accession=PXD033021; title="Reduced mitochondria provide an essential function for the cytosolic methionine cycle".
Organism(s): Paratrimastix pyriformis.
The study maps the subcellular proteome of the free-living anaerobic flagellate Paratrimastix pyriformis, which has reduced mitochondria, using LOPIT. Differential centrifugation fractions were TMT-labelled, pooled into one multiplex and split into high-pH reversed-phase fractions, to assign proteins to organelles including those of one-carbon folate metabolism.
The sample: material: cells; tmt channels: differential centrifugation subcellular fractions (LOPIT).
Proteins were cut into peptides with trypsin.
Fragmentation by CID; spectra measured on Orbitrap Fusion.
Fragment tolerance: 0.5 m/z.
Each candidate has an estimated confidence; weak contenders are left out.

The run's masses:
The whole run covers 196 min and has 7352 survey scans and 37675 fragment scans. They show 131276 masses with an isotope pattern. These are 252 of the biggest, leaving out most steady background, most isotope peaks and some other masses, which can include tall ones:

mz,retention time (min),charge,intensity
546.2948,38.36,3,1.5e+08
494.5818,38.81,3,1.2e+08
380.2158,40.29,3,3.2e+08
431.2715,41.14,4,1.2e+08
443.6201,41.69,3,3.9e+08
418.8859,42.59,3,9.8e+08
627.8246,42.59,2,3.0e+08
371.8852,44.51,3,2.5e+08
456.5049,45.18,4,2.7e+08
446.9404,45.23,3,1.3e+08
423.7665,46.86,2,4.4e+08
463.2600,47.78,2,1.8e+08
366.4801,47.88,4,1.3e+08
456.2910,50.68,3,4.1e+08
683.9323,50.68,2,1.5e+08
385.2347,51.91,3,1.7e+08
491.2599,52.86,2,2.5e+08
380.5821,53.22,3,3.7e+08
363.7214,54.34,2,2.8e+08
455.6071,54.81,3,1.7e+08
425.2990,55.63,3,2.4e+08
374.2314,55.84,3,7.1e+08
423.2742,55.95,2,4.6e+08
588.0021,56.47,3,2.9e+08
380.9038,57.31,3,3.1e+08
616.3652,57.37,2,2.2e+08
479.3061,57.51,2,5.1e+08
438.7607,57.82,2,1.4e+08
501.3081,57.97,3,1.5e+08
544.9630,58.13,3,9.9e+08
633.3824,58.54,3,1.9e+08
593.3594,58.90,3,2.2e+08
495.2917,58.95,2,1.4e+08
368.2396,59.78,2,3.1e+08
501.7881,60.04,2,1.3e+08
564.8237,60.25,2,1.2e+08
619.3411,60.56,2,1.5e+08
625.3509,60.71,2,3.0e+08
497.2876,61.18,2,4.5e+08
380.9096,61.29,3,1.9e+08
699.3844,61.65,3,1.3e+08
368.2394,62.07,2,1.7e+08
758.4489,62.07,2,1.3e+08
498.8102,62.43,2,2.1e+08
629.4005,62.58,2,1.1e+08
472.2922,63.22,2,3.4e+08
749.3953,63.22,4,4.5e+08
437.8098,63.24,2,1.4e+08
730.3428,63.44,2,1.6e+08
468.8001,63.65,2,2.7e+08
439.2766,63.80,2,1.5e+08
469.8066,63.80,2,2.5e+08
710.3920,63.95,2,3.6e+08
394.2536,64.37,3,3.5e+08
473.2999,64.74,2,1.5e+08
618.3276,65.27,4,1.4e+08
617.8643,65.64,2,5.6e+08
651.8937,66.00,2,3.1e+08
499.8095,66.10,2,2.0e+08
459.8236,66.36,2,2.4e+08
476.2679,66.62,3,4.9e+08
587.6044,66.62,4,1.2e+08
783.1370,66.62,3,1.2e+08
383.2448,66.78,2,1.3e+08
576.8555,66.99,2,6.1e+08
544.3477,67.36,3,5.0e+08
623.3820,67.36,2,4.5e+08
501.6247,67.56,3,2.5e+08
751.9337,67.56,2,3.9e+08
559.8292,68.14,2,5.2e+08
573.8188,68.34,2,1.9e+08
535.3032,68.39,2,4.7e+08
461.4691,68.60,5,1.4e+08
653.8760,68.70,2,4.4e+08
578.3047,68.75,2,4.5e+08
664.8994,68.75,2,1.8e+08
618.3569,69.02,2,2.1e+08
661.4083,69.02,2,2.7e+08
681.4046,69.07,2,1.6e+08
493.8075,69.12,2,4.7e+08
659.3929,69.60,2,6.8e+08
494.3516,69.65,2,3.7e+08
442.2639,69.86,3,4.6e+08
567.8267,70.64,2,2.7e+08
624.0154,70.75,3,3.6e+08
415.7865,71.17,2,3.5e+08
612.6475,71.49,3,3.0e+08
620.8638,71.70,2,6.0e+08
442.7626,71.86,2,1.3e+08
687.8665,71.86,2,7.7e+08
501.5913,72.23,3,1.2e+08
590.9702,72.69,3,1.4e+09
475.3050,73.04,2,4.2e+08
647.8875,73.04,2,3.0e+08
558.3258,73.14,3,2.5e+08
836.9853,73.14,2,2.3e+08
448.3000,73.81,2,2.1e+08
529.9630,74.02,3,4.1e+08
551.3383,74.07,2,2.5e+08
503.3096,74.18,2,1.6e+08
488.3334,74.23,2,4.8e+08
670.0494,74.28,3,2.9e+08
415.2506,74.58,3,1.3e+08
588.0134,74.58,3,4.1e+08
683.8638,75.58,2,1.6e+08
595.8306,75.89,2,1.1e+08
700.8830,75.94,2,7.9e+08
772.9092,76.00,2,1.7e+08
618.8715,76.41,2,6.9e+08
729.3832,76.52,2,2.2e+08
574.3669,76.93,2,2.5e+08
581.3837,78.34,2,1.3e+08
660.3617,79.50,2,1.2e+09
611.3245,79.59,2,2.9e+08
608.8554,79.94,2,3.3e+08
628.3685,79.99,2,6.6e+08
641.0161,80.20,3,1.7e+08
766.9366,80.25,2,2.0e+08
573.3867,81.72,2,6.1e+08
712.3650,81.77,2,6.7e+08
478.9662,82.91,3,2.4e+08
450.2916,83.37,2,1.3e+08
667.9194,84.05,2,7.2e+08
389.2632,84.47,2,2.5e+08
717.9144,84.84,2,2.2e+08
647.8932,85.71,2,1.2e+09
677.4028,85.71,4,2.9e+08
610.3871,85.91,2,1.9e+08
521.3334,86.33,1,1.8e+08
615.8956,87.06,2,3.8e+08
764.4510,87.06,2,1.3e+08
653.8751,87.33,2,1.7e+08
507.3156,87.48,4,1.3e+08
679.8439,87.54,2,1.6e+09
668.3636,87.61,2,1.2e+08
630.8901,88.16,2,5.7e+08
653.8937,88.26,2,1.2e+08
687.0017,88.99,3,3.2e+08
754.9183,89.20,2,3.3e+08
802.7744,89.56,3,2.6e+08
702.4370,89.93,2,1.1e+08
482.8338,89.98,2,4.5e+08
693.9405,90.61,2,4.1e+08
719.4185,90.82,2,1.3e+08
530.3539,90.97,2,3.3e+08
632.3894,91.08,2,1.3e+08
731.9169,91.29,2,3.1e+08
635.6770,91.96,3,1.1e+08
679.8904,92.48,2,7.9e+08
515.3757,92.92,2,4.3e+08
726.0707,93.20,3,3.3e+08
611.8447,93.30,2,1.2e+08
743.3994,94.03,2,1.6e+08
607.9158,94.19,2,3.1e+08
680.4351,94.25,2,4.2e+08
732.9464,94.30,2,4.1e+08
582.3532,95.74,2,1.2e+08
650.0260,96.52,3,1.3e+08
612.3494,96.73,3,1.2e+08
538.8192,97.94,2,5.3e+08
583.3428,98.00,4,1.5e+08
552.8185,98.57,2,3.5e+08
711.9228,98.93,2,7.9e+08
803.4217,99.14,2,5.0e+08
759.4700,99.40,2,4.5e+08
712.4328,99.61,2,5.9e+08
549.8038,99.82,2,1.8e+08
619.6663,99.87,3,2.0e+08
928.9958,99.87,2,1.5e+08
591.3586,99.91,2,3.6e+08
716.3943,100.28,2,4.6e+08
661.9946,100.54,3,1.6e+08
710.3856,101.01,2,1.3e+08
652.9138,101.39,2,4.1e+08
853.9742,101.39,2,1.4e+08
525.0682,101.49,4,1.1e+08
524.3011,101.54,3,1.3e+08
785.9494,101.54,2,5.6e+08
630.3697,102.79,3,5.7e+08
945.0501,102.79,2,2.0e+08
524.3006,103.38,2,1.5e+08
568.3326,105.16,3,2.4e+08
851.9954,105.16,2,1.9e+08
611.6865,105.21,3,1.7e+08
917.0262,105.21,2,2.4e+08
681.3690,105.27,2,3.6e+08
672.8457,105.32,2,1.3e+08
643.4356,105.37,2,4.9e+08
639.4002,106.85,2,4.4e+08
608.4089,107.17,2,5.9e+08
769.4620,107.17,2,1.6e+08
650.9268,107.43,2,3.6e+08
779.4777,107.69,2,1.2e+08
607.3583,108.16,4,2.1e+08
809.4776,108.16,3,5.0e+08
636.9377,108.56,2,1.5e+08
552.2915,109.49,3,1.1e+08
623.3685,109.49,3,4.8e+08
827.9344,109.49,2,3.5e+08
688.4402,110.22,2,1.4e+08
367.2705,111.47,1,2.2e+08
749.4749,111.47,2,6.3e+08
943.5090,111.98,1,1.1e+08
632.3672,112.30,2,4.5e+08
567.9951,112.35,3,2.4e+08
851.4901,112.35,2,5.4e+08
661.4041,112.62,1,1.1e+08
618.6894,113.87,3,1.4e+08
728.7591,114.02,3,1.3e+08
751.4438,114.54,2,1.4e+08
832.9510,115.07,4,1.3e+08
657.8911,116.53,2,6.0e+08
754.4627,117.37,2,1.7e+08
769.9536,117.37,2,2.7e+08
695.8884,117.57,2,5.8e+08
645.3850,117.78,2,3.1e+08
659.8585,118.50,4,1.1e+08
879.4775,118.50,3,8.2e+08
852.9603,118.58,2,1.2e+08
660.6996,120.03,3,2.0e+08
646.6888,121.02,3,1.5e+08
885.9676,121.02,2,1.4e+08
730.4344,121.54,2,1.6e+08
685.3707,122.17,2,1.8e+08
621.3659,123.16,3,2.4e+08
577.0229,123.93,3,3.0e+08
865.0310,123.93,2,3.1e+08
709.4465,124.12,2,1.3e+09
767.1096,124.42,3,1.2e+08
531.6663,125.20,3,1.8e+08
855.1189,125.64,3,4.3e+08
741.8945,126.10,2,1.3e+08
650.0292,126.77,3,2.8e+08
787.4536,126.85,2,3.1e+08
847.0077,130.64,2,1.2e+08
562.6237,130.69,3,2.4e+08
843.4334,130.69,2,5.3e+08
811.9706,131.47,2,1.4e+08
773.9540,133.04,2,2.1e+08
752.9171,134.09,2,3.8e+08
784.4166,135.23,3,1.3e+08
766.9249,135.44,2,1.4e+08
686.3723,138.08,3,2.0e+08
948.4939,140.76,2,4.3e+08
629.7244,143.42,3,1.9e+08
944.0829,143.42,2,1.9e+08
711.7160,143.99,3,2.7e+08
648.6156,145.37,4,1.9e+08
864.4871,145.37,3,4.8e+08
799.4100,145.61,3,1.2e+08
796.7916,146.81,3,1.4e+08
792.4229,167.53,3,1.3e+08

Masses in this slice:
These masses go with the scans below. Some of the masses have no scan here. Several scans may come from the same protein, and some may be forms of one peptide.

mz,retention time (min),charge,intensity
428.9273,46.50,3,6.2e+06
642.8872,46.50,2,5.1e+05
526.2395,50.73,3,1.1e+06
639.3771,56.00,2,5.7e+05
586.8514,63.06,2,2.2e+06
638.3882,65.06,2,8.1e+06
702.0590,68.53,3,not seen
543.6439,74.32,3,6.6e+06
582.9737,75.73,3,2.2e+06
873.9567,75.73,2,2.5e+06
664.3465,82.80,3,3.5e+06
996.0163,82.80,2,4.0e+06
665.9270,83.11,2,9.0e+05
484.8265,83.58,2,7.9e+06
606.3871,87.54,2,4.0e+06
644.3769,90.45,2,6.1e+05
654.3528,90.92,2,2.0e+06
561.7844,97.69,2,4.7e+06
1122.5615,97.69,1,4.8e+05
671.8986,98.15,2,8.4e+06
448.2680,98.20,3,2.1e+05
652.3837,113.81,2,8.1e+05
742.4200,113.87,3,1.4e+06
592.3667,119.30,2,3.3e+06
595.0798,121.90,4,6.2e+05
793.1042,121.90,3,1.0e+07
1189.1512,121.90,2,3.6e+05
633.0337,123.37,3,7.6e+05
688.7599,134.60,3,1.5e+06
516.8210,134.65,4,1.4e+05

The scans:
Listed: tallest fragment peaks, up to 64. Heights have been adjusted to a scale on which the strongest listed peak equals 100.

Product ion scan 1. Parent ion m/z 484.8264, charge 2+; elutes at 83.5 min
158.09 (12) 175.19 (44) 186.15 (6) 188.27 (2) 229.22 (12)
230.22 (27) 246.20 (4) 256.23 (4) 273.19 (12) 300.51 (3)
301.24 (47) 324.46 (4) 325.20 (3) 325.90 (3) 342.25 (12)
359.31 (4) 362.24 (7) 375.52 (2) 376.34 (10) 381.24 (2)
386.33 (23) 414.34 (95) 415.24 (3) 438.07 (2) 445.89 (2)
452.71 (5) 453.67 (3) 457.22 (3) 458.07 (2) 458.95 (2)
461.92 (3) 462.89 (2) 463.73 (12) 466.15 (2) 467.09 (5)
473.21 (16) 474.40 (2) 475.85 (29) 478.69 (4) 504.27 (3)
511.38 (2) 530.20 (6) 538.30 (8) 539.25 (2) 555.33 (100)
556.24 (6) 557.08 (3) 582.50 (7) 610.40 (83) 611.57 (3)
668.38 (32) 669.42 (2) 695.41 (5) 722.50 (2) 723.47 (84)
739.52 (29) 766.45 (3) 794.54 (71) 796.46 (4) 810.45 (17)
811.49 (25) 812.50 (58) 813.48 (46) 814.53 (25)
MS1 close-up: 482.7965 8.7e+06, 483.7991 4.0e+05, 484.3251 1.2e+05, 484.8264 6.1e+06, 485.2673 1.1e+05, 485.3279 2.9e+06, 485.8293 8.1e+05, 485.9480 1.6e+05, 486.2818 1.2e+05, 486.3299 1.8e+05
Interpretation: (tmt)-AIPVLAR
Estimated confidence: fairly high
Source protein: Threonine synthase (PAPYR_2661, A0ABQ8UNS8)
Ions assigned:
y5: 555.33
b2: 414.34
b5: 723.47
b4: 610.40
b6: 794.54
b1: 301.24
y1: 175.19
y6: 668.38
precursor-H2O++: 475.85
a2: 386.33
y1-NH3: 158.09
y2-NH3: 229.22
a1: 273.19
y3-NH3: 342.25
y5-NH3: 538.30
y5 iso1: 556.24
y2: 246.20
y3: 359.31
b4 iso1: 611.57
b2 iso1: 415.24
b3: 511.38
y5-NH3 iso1: 539.25
y6 iso1: 669.42

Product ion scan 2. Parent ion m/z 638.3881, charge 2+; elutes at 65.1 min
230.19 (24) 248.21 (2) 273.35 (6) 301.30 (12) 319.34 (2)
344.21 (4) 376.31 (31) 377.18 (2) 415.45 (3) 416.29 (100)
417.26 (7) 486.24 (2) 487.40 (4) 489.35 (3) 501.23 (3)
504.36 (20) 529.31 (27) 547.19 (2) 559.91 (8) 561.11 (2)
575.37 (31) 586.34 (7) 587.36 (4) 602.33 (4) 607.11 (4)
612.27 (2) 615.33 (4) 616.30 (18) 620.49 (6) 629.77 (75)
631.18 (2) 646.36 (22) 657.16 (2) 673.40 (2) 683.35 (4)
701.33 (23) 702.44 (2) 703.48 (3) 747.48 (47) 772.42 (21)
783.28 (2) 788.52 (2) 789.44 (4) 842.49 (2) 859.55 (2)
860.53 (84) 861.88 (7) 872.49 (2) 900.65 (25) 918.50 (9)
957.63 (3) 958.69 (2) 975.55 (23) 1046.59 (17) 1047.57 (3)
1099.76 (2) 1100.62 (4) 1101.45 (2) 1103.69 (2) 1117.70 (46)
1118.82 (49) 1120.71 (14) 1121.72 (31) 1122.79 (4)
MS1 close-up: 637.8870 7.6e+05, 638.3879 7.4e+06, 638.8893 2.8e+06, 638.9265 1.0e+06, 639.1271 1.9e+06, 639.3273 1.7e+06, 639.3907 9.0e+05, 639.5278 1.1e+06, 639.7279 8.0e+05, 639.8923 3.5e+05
Interpretation: (tmt)-ADLTAAQK(tmt)
Estimated confidence: high
Source protein: Dynein heavy chain (PAPYR_11509, A0ABQ8U988)
Ions assigned:
b2: 416.29
y6: 860.53
precursor-H2O++: 629.77
y5: 747.48
y1: 376.31
y3: 575.37
b3: 529.31
b7: 900.65
y7: 975.55
b5: 701.33
y4: 646.36
b6: 772.42
y2: 504.36
b1: 301.30
b2 iso1: 417.26
a1: 273.35
b5-H2O: 683.35
y2-NH3: 487.40
a4: 602.33
a3: 501.23
y7-H2O: 957.63
a5: 673.40
b4-H2O: 612.27
y6-H2O: 842.49
y2-H2O: 486.24
b5 iso1: 702.44
y7-H2O iso1: 958.69
a7: 872.49
y1 iso1: 377.18

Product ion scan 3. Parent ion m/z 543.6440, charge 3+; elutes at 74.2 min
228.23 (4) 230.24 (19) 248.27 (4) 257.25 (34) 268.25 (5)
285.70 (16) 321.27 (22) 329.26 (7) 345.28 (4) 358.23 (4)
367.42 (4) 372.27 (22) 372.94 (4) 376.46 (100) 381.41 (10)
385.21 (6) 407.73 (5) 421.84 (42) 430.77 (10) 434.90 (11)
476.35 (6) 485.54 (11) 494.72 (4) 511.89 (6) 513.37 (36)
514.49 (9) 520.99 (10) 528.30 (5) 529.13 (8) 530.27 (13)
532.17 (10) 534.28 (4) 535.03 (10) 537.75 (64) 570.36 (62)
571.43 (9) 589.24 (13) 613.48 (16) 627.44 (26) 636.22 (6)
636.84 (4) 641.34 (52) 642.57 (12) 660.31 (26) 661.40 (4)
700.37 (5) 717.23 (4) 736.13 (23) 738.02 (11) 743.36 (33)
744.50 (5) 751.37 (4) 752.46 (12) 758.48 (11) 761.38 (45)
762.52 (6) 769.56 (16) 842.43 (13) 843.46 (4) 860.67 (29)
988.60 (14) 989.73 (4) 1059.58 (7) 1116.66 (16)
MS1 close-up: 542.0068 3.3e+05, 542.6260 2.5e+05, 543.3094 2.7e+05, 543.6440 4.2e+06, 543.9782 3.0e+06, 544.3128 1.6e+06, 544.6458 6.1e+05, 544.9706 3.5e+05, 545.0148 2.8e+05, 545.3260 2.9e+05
Interpretation: (tmt)-DMLATVQAGHK(tmt)
Estimated confidence: high
Source protein: Dynein heavy chain (PAPYR_11509, A0ABQ8U988)
Ions assigned:
y1: 376.46
precursor-H2O+++: 537.75
y3: 570.36
y4: 641.34
b5: 761.38
b6-H2O++: 421.84
y2: 513.37
y5+++ or y2++: 257.25
b6: 860.67
b4: 660.31
b10++: 627.44
y4++: 321.27
b5-H2O++: 372.27
y3++: 285.70
y5: 769.56
b9: 1116.66
b7: 988.60
b3: 589.24
b6-H2O: 842.43
b8++: 530.27
y5-NH3: 752.46
y6++: 434.90
y7++: 485.54
b5++: 381.41
b6++: 430.77
y8++: 520.99
y3 iso1: 571.43
y2 iso1: 514.49
b8: 1059.58
b5 iso1: 762.52
b2: 476.35
y8-H2O++: 511.89
b4 iso1: 661.40
b6-H2O iso1: 843.46
b7 iso1: 989.73
y1-H2O: 358.23
b7++: 494.72
b1: 345.28

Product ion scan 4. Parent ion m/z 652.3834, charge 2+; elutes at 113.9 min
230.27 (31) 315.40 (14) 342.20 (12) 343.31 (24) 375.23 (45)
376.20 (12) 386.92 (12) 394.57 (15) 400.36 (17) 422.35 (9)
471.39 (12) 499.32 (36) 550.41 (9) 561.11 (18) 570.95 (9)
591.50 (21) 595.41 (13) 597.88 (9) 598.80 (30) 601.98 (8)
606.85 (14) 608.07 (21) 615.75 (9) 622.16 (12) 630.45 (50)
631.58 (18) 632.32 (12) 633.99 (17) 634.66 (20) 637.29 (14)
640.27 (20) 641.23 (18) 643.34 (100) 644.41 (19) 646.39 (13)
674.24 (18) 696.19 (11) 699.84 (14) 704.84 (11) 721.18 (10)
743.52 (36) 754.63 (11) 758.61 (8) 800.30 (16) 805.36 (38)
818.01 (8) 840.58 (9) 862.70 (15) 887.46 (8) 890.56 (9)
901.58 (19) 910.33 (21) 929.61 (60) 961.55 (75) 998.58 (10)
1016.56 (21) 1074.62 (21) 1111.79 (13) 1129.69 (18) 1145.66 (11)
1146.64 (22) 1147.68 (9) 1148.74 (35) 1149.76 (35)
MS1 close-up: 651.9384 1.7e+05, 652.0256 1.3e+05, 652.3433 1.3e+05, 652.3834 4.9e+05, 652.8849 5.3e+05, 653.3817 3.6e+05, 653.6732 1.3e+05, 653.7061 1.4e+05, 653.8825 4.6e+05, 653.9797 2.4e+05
Interpretation: (tmt)-LGVMLGESLR
Estimated confidence: high
Source protein: Nucleolar protein NOP52/RRP1 (PAPYR_3521, A0ABQ8UQA2)
Ions assigned:
precursor-H2O++: 643.34
y9: 961.55
b7: 929.61
b4: 630.45
y3: 375.23
y7: 805.36
b3: 499.32
b5: 743.52
b1: 343.31
b8: 1016.56
a7: 901.58
b4 iso1: 631.58
b9: 1129.69
b2: 400.36
a3: 471.39
y3 iso1: 376.20
b8-H2O: 998.58
y8-NH3: 887.46

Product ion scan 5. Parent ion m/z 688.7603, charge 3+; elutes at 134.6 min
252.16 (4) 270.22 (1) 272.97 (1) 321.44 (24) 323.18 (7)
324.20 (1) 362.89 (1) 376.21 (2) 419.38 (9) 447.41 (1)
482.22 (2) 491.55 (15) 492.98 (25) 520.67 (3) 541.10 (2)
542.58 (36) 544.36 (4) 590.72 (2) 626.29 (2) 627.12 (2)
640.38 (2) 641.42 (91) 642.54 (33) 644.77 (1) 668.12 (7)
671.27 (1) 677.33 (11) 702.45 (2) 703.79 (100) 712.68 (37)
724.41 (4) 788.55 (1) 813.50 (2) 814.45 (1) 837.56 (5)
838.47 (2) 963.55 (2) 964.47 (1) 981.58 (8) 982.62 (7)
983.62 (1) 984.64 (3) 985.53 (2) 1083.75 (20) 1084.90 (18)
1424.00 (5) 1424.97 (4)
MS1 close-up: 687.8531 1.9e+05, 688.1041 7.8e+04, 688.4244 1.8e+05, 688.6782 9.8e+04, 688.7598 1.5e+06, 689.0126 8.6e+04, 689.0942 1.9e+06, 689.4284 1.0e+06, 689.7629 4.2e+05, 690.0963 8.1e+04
Interpretation: (tmt)-NLPAVIFVPATAPPAK(tmt)
Estimated confidence: high
Source protein: Threonine synthase (PAPYR_2661, A0ABQ8UNS8)
Ions assigned:
b12-H2O++: 703.79
y4: 641.42
b12++: 712.68
b8++: 542.58
y4 iso1: 642.54
b7++: 492.98
y4++: 321.44
b8: 1083.75
y8++: 491.55
b11++: 677.33
b6++: 419.38
y8: 981.58
b11-H2O++: 668.12
b6: 837.56
b12: 1424.00
b12 iso1: 1424.97
y3: 544.36
b5: 724.41
b7: 984.64
y9++: 541.10
y8-H2O++: 482.22
b10++: 626.29
y6: 813.50
b6 iso1: 838.47
b7 iso1: 985.53
y6 iso1: 814.45

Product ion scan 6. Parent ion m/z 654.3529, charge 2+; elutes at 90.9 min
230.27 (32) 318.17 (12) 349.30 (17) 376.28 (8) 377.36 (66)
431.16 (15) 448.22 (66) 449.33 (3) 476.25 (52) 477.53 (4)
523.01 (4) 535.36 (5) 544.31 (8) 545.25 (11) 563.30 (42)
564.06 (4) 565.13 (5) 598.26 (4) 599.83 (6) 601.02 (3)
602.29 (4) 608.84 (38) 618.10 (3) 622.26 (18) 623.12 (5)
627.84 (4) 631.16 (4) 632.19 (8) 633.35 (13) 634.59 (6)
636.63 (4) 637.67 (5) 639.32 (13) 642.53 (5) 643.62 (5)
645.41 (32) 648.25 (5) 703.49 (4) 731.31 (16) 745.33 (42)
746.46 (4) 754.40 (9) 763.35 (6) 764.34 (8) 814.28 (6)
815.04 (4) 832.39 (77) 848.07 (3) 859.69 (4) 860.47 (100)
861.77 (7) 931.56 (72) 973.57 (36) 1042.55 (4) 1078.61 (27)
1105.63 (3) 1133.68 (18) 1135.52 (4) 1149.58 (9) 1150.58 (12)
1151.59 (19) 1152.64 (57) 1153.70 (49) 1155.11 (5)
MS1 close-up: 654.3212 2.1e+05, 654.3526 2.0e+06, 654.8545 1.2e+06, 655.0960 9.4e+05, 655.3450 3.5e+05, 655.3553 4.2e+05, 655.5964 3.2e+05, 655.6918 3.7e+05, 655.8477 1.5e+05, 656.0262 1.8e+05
Interpretation: (tmt)-FVSPAELC(cam)R
Estimated confidence: high
Source protein: Poly(A) RNA polymerase mitochondrial-like central palm domain-containing protein (PAPYR_9009, A0ABQ8UF20)
Ions assigned:
b6: 860.47
y7: 832.39
y8: 931.56
b1: 377.36
y3: 448.22
b2: 476.25
y6: 745.33
b3: 563.30
b7: 973.57
precursor-H2O++: 645.41
b8: 1133.68
a1: 349.30
b5: 731.31
y3-NH3: 431.16
y2-NH3: 318.17
b3-H2O: 545.25
y7-H2O: 814.28
y5: 648.25
a3: 535.36
a5: 703.49
y6 iso1: 746.46
a8: 1105.63
y3 iso1: 449.33

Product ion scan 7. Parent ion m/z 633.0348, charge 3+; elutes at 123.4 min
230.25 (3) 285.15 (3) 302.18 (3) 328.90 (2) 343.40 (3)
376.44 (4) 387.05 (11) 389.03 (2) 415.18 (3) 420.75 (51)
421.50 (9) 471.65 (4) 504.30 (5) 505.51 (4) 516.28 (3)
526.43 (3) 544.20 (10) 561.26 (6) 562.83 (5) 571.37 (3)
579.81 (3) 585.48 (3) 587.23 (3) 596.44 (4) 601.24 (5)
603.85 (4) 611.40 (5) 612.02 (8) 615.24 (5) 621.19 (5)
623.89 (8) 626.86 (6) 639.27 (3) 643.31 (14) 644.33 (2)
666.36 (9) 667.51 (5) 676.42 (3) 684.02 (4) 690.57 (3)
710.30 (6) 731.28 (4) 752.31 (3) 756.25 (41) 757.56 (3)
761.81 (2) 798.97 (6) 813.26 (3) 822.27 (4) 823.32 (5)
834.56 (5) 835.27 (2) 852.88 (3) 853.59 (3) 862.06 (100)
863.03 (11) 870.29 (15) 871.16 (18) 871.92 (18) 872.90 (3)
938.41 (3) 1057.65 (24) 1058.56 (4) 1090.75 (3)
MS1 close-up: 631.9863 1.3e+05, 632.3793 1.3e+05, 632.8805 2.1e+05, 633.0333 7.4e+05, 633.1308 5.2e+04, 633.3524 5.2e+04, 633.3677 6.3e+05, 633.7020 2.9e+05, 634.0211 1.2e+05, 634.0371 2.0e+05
Interpretation: (tmt)-AGSVVLWDLALRPDR
Estimated confidence: high
Source protein: Uncharacterized protein (PAPYR_3471, A0ABQ8UMN1)
Ions assigned:
b14++: 862.06
y7++: 420.75
b12++ or b6: 756.25
b8: 1057.65
b5: 643.31
y3: 387.05
b4: 544.20
y14++: 798.97
y6-NH3: 710.30
b8 iso1: 1058.56
b7++: 471.65
y5-NH3: 639.27
y9++: 571.37
b5 iso1: 644.33

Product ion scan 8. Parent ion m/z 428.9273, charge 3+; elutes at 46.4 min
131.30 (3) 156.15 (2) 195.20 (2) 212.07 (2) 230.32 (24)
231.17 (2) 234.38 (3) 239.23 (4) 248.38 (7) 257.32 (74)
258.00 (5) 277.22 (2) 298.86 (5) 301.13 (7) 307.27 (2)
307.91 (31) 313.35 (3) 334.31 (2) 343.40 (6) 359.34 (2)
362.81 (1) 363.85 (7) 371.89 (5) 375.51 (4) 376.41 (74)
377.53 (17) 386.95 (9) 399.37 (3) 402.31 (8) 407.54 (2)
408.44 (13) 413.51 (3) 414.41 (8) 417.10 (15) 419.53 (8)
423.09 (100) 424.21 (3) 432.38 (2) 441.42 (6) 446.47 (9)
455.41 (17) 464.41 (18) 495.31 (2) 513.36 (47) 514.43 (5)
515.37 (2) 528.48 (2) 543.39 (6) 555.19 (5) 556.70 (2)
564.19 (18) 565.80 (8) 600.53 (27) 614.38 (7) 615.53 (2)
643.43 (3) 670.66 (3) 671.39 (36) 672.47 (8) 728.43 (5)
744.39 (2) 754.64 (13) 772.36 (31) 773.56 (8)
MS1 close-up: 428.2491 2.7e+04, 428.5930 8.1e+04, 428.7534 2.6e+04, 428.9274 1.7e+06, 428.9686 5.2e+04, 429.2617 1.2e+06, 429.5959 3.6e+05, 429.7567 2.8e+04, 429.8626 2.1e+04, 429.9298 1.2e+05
Interpretation: (tmt)-AELGATHK(tmt)
Estimated confidence: high
Source protein: Dynein heavy chain (PAPYR_11509, A0ABQ8U988)
Ions assigned:
precursor-H2O+++: 423.09
y2++: 257.32
y1: 376.41
y2: 513.36
b5: 671.39
y3++: 307.91
b6: 772.36
b4: 600.53
y1 iso1: 377.53
b7++: 455.41
b7-H2O++: 446.47
b6++: 386.95
y6-H2O++: 419.53
b6 iso1: 773.56
a2: 402.31
b5 iso1: 672.47
y3: 614.38
b1: 301.13
b3: 543.39
y4++: 343.40
y5++: 371.89
y2 iso1: 514.43
y2-H2O: 495.31
y3 iso1: 615.53

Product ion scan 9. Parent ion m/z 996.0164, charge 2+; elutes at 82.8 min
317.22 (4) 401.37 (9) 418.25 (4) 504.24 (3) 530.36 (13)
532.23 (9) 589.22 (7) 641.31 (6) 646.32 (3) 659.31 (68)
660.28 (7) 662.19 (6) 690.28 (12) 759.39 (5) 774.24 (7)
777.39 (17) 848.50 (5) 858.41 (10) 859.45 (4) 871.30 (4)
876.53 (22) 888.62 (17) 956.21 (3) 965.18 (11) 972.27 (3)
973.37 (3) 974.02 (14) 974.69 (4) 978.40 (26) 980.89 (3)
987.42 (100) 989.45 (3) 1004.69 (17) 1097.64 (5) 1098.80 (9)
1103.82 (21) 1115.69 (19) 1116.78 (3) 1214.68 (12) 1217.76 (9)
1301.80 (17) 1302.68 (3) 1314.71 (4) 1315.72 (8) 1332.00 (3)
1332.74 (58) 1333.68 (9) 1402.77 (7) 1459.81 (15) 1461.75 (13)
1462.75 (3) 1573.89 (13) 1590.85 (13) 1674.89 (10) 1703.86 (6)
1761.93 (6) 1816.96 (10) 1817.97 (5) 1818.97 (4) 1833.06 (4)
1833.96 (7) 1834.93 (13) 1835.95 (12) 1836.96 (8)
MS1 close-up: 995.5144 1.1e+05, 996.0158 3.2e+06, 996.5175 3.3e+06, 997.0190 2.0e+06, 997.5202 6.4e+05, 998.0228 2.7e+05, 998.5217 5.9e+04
Interpretation: (tmt)-STNGTSVQVNDEEILR
Estimated confidence: high
Source protein: Threonine synthase (PAPYR_2661, A0ABQ8UNS8)
Ions assigned:
precursor-H2O++: 987.42
y5: 659.31
b11: 1332.74
b7: 876.53
b9: 1103.82
y9: 1115.69
y7: 888.62
b8: 1004.69
y11: 1301.80
b6: 777.39
y13: 1459.81
b13: 1590.85
y14: 1573.89
b12: 1461.75
y4: 530.36
y10: 1214.68
b5: 690.28
b15: 1816.96
y15: 1674.89
b7-H2O: 858.41
b10: 1217.76
b11 iso1: 1333.68
b3: 532.23
y3: 401.37
b11-NH3: 1315.72
y12: 1402.77
y5 iso1: 660.28
b14: 1703.86
a7: 848.50
b15 iso1: 1817.97
y9-H2O: 1097.64
b6-H2O: 759.39
b1: 317.22
b2: 418.25
b11-H2O: 1314.71
y9 iso1: 1116.78
y11 iso1: 1302.68
a3: 504.24
b12 iso1: 1462.75

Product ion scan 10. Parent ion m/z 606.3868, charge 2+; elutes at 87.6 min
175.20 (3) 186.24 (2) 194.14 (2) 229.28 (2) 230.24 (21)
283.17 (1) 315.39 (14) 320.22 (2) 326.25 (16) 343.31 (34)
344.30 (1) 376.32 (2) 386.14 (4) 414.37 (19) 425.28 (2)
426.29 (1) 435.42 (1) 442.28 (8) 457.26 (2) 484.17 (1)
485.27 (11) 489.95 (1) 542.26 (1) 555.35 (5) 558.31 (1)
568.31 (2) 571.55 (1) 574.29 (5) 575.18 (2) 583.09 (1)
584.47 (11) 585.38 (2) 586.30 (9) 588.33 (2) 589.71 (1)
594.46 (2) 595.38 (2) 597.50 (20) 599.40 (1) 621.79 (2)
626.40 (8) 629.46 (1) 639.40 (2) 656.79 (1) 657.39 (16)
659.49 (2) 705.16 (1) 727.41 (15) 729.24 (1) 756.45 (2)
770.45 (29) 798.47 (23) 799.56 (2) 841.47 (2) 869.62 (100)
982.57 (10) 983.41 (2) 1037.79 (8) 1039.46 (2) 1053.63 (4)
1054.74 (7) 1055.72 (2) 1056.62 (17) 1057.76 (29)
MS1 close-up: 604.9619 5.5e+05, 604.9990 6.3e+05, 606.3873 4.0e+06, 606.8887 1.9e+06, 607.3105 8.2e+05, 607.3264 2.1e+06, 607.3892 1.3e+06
Interpretation: (tmt)-LAATAIVPAR
Estimated confidence: high
Source protein: Nucleolar protein NOP52/RRP1 (PAPYR_3521, A0ABQ8UQA2)
Ions assigned:
y9: 869.62
b1 or y3: 343.31
b6: 770.45
y8: 798.47
precursor-H2O++: 597.50
b2: 414.37
b5: 657.39
y3-NH3: 326.25
y7: 727.41
a1: 315.39
b3: 485.27
b4: 586.30
y6: 626.40
b9: 1037.79
y4: 442.28
y5: 555.35
a2: 386.14
y1: 175.20
b5-H2O: 639.40
a3: 457.26
y8 iso1: 799.56

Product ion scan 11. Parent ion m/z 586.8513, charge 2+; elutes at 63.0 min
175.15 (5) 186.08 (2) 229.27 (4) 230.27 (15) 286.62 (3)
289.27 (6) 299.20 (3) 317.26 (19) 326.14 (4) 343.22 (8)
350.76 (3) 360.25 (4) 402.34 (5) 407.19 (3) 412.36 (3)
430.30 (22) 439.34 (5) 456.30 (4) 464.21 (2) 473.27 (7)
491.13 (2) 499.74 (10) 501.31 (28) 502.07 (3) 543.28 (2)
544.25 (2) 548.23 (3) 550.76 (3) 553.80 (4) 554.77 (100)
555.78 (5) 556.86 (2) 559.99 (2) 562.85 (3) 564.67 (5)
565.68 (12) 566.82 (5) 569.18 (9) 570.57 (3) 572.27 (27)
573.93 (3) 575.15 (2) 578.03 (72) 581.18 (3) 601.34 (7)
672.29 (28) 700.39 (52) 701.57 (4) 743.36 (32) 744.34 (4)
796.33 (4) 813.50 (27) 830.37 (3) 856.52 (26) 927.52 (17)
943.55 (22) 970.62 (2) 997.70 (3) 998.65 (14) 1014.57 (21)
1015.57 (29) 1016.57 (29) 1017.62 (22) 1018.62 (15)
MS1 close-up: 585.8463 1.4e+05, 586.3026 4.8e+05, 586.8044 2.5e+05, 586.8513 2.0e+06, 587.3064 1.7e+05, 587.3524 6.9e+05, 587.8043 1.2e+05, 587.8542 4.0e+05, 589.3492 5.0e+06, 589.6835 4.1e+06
Interpretation: (tmt)-SLAAQINAR
Estimated confidence: high
Source protein: Nuclear pore complex protein Nup85 (PAPYR_4953, A0ABQ8UMD2)
Ions assigned:
precursor-H2O++: 578.03
b5: 700.39
y7: 743.36
b3: 501.31
y6: 672.29
b6: 813.50
b4: 572.27
y8: 856.52
b2: 430.30
b1: 317.26
b7: 927.52
b8: 998.65
y3-NH3: 343.22
y5: 601.34
a1: 289.27
y1: 175.15
a2: 402.34
b5 iso1: 701.57
y4-NH3: 456.30
y3: 360.25
y7 iso1: 744.34
b2-H2O: 412.36
a8: 970.62

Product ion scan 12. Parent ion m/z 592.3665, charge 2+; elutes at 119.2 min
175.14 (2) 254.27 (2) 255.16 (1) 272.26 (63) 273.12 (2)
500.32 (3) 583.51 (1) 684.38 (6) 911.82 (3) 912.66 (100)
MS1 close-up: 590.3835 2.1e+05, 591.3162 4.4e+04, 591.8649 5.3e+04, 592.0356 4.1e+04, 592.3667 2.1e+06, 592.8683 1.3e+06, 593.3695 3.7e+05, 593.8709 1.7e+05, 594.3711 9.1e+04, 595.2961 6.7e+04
Interpretation: (tmt)-ILIDLDPR
Estimated confidence: fairly high
Source protein: Poly(A) RNA polymerase mitochondrial-like central palm domain-containing protein (PAPYR_9009, A0ABQ8UF20)
Ions assigned:
b6: 912.66
y2: 272.26
b4: 684.38
y4: 500.32
y1: 175.14
y2-H2O: 254.27

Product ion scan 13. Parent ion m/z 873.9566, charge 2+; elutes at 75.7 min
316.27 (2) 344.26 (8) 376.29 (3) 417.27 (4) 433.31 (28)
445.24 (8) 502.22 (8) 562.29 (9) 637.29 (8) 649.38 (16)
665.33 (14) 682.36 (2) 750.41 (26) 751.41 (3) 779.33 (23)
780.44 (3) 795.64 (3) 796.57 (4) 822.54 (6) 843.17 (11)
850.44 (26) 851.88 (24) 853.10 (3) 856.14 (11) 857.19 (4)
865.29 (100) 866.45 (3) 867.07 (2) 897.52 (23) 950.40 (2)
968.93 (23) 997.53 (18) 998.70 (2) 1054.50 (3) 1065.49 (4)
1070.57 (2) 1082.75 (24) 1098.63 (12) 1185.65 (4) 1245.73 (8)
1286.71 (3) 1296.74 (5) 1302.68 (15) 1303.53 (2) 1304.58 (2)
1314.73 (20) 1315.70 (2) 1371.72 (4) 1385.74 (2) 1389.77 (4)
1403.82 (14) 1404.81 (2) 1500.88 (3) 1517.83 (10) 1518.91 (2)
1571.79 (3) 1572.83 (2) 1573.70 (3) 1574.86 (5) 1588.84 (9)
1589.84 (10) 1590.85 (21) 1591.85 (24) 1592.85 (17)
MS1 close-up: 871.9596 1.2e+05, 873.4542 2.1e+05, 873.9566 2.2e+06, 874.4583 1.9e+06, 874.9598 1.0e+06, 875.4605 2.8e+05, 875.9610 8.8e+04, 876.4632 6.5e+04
Interpretation: (tmt)-NTGYNAFTSEGK(tmt)
Estimated confidence: high
Source protein: Threonine synthase (PAPYR_2661, A0ABQ8UNS8)
Ions assigned:
precursor-H2O++: 865.29
y2: 433.31
y5: 750.41
b6: 850.44
y8: 1082.75
y6: 897.52
b5: 779.33
b10: 1314.73
b7: 997.53
y4: 649.38
y10: 1302.68
y11: 1403.82
b4: 665.33
b8: 1098.63
y3: 562.29
b3: 502.22
b2: 445.24
b1: 344.26
a4: 637.29
y9: 1245.73
a6: 822.54
b10-H2O: 1296.74
b11: 1371.72
b9: 1185.65
a2: 417.27
y8-NH3: 1065.49
y1: 376.29
a10: 1286.71
b5 iso1: 780.44
y10 iso1: 1303.53
a8: 1070.57
b10 iso1: 1315.70
b7 iso1: 998.70
y11-H2O: 1385.74
y11 iso1: 1404.81
a1: 316.27

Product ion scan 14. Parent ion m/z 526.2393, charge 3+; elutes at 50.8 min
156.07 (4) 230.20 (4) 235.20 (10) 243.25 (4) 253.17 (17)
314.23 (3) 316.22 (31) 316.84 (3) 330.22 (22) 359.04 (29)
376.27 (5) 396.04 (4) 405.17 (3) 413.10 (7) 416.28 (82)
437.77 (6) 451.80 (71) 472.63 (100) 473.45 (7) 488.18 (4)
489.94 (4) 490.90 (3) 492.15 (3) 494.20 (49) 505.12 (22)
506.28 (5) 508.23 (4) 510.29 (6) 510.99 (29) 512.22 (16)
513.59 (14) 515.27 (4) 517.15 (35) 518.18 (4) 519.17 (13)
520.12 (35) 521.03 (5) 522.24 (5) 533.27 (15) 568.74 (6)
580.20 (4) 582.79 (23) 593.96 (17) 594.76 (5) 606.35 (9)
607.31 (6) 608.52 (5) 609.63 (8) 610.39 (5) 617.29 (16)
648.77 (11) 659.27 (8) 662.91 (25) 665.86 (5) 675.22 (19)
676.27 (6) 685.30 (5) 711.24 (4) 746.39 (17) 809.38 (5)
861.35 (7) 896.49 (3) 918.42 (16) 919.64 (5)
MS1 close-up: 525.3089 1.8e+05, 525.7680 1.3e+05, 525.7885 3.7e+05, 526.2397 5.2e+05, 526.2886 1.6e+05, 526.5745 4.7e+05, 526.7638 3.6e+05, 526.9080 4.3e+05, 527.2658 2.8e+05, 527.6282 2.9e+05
Interpretation: (tmt)-EYHGDAYVC(cam)PH
Estimated confidence: high
Source protein: Threonine synthase (PAPYR_2661, A0ABQ8UNS8)
Ions assigned:
b5++: 416.28
b6++: 451.80
y4-H2O or a2: 494.20
precursor-H2O+++: 520.12
b4++ or b1: 359.04
b9++: 662.91
b8++: 582.79
b3++: 330.22
y5: 675.22
y6: 746.39
y2: 253.17
y4: 512.22
y8: 918.42
b7++: 533.27
y2-H2O: 235.20
b3: 659.27
y7: 861.35
y3: 413.10
y5 iso1: 676.27
b2: 522.24
y1: 156.07

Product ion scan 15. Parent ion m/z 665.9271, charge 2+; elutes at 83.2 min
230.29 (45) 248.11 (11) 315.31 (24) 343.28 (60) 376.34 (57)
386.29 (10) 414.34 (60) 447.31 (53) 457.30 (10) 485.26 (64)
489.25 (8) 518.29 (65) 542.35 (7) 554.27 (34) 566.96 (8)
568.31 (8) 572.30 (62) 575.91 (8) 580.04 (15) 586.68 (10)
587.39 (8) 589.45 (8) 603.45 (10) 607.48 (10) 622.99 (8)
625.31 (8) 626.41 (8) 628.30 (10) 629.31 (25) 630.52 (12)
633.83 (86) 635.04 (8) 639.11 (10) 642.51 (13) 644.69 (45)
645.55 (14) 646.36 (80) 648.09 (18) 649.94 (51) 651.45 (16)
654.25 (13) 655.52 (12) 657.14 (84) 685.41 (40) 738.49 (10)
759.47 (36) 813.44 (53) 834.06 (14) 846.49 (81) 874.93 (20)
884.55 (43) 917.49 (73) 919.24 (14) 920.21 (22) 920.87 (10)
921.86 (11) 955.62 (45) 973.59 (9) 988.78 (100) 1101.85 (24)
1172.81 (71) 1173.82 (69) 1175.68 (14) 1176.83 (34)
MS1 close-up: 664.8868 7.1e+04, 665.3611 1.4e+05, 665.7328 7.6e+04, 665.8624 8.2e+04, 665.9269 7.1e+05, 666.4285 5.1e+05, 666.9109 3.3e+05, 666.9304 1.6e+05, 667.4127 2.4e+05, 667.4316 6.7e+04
Interpretation: (tmt)-LAASIQAAK(tmt)
Estimated confidence: high
Source protein: Dynein heavy chain (PAPYR_11509, A0ABQ8U988)
Ions assigned:
precursor-H2O++: 657.14
y6: 846.49
y4: 646.36
y7: 917.49
y3: 518.29
b3: 485.26
b4: 572.30
b2: 414.34
b1: 343.28
y1: 376.34
y2: 447.31
b6: 813.44
b8: 955.62
b7: 884.55
b5: 685.41
y5: 759.47
y4-NH3: 629.31
a1: 315.31
a3: 457.30
a2: 386.29

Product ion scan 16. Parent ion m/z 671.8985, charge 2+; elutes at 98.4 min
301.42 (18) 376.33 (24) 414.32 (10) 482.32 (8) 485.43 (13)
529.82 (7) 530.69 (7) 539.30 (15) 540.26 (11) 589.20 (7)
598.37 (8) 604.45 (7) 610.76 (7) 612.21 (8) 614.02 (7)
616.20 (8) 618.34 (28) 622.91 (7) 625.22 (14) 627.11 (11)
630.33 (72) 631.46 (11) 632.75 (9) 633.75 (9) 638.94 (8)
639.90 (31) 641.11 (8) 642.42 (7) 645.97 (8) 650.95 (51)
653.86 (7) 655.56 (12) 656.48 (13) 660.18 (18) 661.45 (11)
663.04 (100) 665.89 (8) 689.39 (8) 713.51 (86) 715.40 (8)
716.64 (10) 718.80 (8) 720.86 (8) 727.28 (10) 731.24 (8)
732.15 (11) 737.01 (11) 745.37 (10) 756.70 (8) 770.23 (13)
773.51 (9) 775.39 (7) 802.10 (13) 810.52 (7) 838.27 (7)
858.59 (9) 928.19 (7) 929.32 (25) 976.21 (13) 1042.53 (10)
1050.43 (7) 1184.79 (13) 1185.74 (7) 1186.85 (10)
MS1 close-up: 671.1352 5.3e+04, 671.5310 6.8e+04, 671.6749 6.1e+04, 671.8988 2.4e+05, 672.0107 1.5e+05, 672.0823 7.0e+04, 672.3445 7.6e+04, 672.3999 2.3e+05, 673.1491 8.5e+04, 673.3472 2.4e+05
Interpretation: (tmt)-ALALDISSAPR
Estimated confidence: high
Source protein: Dynein heavy chain (PAPYR_11509, A0ABQ8U988)
Ions assigned:
precursor-H2O++: 663.04
b5: 713.51
y6: 630.33
y9: 929.32
b1: 301.42
b3: 485.43
y6 iso1: 631.46
y10: 1042.53
y7: 745.37
b2: 414.32
y8: 858.59
b4: 598.37

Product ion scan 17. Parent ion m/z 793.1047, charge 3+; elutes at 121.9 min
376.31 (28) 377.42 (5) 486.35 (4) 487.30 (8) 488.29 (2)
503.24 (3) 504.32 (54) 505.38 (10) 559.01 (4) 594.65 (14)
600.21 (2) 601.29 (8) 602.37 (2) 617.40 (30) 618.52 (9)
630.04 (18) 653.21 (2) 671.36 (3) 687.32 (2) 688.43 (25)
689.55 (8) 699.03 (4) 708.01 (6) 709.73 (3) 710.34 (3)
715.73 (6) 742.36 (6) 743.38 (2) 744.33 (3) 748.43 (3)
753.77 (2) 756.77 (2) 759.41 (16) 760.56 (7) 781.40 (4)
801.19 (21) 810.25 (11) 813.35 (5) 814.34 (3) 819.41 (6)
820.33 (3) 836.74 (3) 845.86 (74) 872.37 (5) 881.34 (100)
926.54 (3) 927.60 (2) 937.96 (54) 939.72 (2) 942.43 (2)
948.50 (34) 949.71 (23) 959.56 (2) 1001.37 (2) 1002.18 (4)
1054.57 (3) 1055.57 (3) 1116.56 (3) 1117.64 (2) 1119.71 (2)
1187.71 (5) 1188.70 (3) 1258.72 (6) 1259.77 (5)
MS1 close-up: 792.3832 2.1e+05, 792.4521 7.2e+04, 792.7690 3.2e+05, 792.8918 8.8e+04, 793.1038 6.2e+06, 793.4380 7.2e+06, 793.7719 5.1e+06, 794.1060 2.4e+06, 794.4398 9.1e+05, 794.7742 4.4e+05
Interpretation: (tmt)-NTGVFAEPAAAC(cam)SLAALQK(tmt)
Estimated confidence: high
Source protein: Threonine synthase (PAPYR_2661, A0ABQ8UNS8)
Ions assigned:
b16++: 881.34
b15++: 845.86
y2: 504.32
b17++: 937.96
b7: 948.50
y3: 617.40
y1: 376.31
y4: 688.43
b11++: 630.04
y5: 759.41
b10++: 594.65
b14++: 810.25
y2 iso1: 505.38
y3 iso1: 618.52
b4: 601.29
y2-NH3: 487.30
y4 iso1: 689.55
y5 iso1: 760.56
b6: 819.41
b11: 1258.72
b10: 1187.71
b11 iso1: 1259.77
y1 iso1: 377.42
y2-H2O: 486.35
b10 iso1: 1188.70
b9: 1116.56
b13-H2O++: 744.33
b5: 748.43
b6 iso1: 820.33
y8: 1119.71
b9 iso1: 1117.64
y7: 959.56
y2-NH3 iso1: 488.29
b4 iso1: 602.37

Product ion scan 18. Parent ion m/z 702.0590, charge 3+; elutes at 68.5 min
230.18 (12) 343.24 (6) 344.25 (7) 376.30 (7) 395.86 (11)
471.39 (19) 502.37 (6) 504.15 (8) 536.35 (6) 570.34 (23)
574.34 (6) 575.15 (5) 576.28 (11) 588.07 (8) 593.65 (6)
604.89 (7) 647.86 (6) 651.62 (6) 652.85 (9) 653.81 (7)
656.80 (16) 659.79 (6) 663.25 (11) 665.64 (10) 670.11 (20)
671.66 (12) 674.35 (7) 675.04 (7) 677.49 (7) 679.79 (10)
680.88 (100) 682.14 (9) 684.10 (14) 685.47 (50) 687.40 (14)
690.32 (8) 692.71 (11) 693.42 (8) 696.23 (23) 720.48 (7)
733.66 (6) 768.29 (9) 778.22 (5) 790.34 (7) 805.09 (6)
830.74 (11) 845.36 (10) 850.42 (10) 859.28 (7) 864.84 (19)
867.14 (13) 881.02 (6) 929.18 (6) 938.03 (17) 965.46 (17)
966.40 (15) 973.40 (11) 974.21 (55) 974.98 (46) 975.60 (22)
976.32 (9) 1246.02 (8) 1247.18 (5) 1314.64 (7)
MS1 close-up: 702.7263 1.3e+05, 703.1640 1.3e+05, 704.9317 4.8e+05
Relative to scan 13, this peptide measures about 357.26 Da heavier. Recurring here: scan 13's b1, b3, b6, b10 and y1.
Interpretation: (tmt)-NTGYNAFTSEGK(tmt)K(tmt)
Estimated confidence: fairly high
Source protein: Threonine synthase (PAPYR_2661, A0ABQ8UNS8)
Ions assigned:
precursor-H2O+++: 696.23
b12++: 864.84
y3++: 395.86
y8++: 663.25
y11++: 830.74
b6: 850.42
y5++: 504.15
b11-H2O++: 677.49
y9++: 720.48
b10: 1314.64
y1: 376.30
b1: 344.25
y2: 733.66
y12++: 881.02
b3: 502.37

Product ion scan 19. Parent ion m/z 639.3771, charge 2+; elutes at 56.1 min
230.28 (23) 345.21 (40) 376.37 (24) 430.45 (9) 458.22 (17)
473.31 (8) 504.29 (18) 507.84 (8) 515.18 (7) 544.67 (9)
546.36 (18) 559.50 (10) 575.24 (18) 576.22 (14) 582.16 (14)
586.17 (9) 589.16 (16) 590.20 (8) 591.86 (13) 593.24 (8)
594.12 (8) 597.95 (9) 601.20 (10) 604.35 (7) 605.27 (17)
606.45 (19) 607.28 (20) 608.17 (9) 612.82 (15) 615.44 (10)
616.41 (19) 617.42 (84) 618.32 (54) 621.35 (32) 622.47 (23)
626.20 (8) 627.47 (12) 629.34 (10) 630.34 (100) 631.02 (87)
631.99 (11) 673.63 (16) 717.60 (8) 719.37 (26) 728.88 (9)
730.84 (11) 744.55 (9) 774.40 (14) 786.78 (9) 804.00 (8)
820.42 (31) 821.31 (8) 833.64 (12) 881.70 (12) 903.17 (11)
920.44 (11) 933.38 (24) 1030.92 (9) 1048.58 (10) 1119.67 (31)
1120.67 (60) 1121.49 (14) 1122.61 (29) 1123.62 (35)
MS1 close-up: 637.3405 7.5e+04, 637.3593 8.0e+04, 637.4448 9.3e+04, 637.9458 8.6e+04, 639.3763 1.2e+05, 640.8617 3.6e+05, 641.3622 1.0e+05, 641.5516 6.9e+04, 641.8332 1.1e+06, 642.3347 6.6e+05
Interpretation: (tmt)-DLTNTQK(tmt)
Estimated confidence: high
Source protein: Dynein heavy chain (PAPYR_11509, A0ABQ8U988)
Ions assigned:
precursor-H2O++: 630.34
b1: 345.21
y5: 820.42
y4: 719.37
y6: 933.38
y1: 376.37
y2: 504.29
b2: 458.22
y3: 605.27
b5: 774.40
b3: 559.50
y5 iso1: 821.31

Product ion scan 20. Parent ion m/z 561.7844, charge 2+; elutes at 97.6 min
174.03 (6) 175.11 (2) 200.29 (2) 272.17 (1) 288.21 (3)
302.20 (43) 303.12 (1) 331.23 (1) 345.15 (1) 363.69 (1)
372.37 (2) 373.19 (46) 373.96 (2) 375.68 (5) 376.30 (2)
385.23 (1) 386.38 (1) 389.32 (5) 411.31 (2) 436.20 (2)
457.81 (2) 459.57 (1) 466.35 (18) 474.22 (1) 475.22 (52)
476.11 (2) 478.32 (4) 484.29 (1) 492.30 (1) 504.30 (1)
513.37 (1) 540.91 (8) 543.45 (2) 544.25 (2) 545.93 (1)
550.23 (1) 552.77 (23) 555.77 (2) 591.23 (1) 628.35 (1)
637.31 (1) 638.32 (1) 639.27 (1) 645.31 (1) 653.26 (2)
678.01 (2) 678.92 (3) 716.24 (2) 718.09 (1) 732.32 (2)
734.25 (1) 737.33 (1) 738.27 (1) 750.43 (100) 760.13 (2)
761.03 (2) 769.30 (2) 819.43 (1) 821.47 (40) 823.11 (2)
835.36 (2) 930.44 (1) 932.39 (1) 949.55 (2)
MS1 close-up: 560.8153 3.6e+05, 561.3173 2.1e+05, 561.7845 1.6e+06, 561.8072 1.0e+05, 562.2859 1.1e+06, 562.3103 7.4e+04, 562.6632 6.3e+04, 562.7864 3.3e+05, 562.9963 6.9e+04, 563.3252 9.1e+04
Interpretation: (ac)-MQAPTYTLR
Estimated confidence: high
Source protein: Threonine synthase (PAPYR_2661, A0ABQ8UNS8)
Ions assigned:
y6: 750.43
y8++: 475.22
b3: 373.19
b2: 302.20
y7: 821.47
precursor-H2O++: 552.77
y8-H2O++: 466.35
b1: 174.03
y6++: 375.68
y3: 389.32
y2: 288.21
b6-H2O: 716.24
y8: 949.55
y5: 653.26
y1: 175.11

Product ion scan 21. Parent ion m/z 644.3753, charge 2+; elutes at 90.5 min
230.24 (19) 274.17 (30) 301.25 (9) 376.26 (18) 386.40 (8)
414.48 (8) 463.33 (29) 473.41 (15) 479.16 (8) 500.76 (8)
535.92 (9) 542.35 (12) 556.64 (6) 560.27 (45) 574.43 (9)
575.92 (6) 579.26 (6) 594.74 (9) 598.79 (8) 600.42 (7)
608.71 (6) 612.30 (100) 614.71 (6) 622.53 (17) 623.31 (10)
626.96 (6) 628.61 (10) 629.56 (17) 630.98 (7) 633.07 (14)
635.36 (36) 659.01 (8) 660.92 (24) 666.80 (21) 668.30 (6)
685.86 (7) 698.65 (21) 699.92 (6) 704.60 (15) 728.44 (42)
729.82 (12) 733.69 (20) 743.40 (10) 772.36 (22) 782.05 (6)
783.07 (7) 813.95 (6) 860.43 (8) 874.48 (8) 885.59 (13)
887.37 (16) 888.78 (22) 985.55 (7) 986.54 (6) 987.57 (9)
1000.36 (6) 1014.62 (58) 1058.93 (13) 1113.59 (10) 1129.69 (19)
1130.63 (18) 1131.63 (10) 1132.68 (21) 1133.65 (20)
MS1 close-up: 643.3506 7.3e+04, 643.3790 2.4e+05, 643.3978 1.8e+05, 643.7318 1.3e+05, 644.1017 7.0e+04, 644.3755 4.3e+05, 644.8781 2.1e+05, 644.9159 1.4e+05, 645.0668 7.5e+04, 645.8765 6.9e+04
Interpretation: (tmt)-ALQLANC(cam)LR
Estimated confidence: medium
Source protein: Uncharacterized protein (PAPYR_3471, A0ABQ8UMN1), if the peptide is right
Ions assigned:
precursor-H2O++: 635.36
y5: 633.07
b3: 542.35
b8: 1113.59
y8: 987.57
b1: 301.25
y7: 874.48
b2: 414.48
a2: 386.40
b7: 1000.36

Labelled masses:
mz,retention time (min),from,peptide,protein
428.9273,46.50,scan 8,(tmt)-AELGATHK(tmt),Dynein heavy chain (A0ABQ8U988)
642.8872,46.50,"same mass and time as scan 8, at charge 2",(tmt)-AELGATHK(tmt),Dynein heavy chain (A0ABQ8U988)
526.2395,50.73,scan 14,(tmt)-EYHGDAYVC(cam)PH,Threonine synthase (A0ABQ8UNS8)
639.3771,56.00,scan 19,(tmt)-DLTNTQK(tmt),Dynein heavy chain (A0ABQ8U988)
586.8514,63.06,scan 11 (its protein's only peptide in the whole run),(tmt)-SLAAQINAR,Nuclear pore complex protein Nup85 (A0ABQ8UMD2) (rests on one peptide)
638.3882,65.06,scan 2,(tmt)-ADLTAAQK(tmt),Dynein heavy chain (A0ABQ8U988)
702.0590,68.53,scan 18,(tmt)-NTGYNAFTSEGK(tmt)K(tmt),Threonine synthase (A0ABQ8UNS8)
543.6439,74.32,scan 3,(tmt)-DMLATVQAGHK(tmt),Dynein heavy chain (A0ABQ8U988)
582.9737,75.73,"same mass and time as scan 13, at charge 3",(tmt)-NTGYNAFTSEGK(tmt),Threonine synthase (A0ABQ8UNS8)
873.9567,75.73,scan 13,(tmt)-NTGYNAFTSEGK(tmt),Threonine synthase (A0ABQ8UNS8)
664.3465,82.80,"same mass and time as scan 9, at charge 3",(tmt)-STNGTSVQVNDEEILR,Threonine synthase (A0ABQ8UNS8)
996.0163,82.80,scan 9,(tmt)-STNGTSVQVNDEEILR,Threonine synthase (A0ABQ8UNS8)
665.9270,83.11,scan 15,(tmt)-LAASIQAAK(tmt),Dynein heavy chain (A0ABQ8U988)
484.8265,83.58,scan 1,(tmt)-AIPVLAR,Threonine synthase (A0ABQ8UNS8)
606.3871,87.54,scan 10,(tmt)-LAATAIVPAR,Nucleolar protein NOP52/RRP1 (A0ABQ8UQA2)
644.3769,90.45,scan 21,(tmt)-ALQLANC(cam)LR (uncertain),"Uncharacterized protein (A0ABQ8UMN1), if the peptide is right"
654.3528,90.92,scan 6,(tmt)-FVSPAELC(cam)R,Poly(A) RNA polymerase mitochondrial-like central palm domain-containing protein (A0ABQ8UF20)
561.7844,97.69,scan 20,(ac)-MQAPTYTLR,Threonine synthase (A0ABQ8UNS8)
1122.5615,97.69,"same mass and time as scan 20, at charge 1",(ac)-MQAPTYTLR,Threonine synthase (A0ABQ8UNS8)
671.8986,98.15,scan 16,(tmt)-ALALDISSAPR,Dynein heavy chain (A0ABQ8U988)
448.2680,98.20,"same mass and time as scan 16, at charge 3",(tmt)-ALALDISSAPR,Dynein heavy chain (A0ABQ8U988)
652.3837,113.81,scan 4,(tmt)-LGVMLGESLR,Nucleolar protein NOP52/RRP1 (A0ABQ8UQA2)
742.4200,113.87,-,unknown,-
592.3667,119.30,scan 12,(tmt)-ILIDLDPR,Poly(A) RNA polymerase mitochondrial-like central palm domain-containing protein (A0ABQ8UF20)
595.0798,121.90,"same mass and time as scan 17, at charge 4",(tmt)-NTGVFAEPAAAC(cam)SLAALQK(tmt),Threonine synthase (A0ABQ8UNS8)
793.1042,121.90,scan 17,(tmt)-NTGVFAEPAAAC(cam)SLAALQK(tmt),Threonine synthase (A0ABQ8UNS8)
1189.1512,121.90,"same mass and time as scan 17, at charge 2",(tmt)-NTGVFAEPAAAC(cam)SLAALQK(tmt),Threonine synthase (A0ABQ8UNS8)
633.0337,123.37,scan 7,(tmt)-AGSVVLWDLALRPDR,Uncharacterized protein (A0ABQ8UMN1)
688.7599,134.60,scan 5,(tmt)-NLPAVIFVPATAPPAK(tmt),Threonine synthase (A0ABQ8UNS8)
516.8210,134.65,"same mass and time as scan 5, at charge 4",(tmt)-NLPAVIFVPATAPPAK(tmt),Threonine synthase (A0ABQ8UNS8)

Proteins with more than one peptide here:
- Scans 1, 5, 9, 13, 14, 17, 18 and 20: 8 peptides of Threonine synthase (PAPYR_2661, A0ABQ8UNS8). These scans cover residues 1-9, 16-26, 152-167, 205-217 and 334-375 of its 444 residues.
- Scans 2, 3, 8, 15, 16 and 19: 6 peptides of Dynein heavy chain (PAPYR_11509, A0ABQ8U988). These scans cover residues 314-322, 373-380, 387-394, 550-560, 706-712 and 1112-1122 of its 1203 residues.
- Scans 4 and 10: 2 peptides of Nucleolar protein NOP52/RRP1 (PAPYR_3521, A0ABQ8UQA2). These scans cover residues 122-131 and 310-319 of its 470 residues.
- Scans 6 and 12: 2 peptides of Poly(A) RNA polymerase mitochondrial-like central palm domain-containing protein (PAPYR_9009, A0ABQ8UF20). These scans cover residues 306-314 and 435-442 of its 635 residues.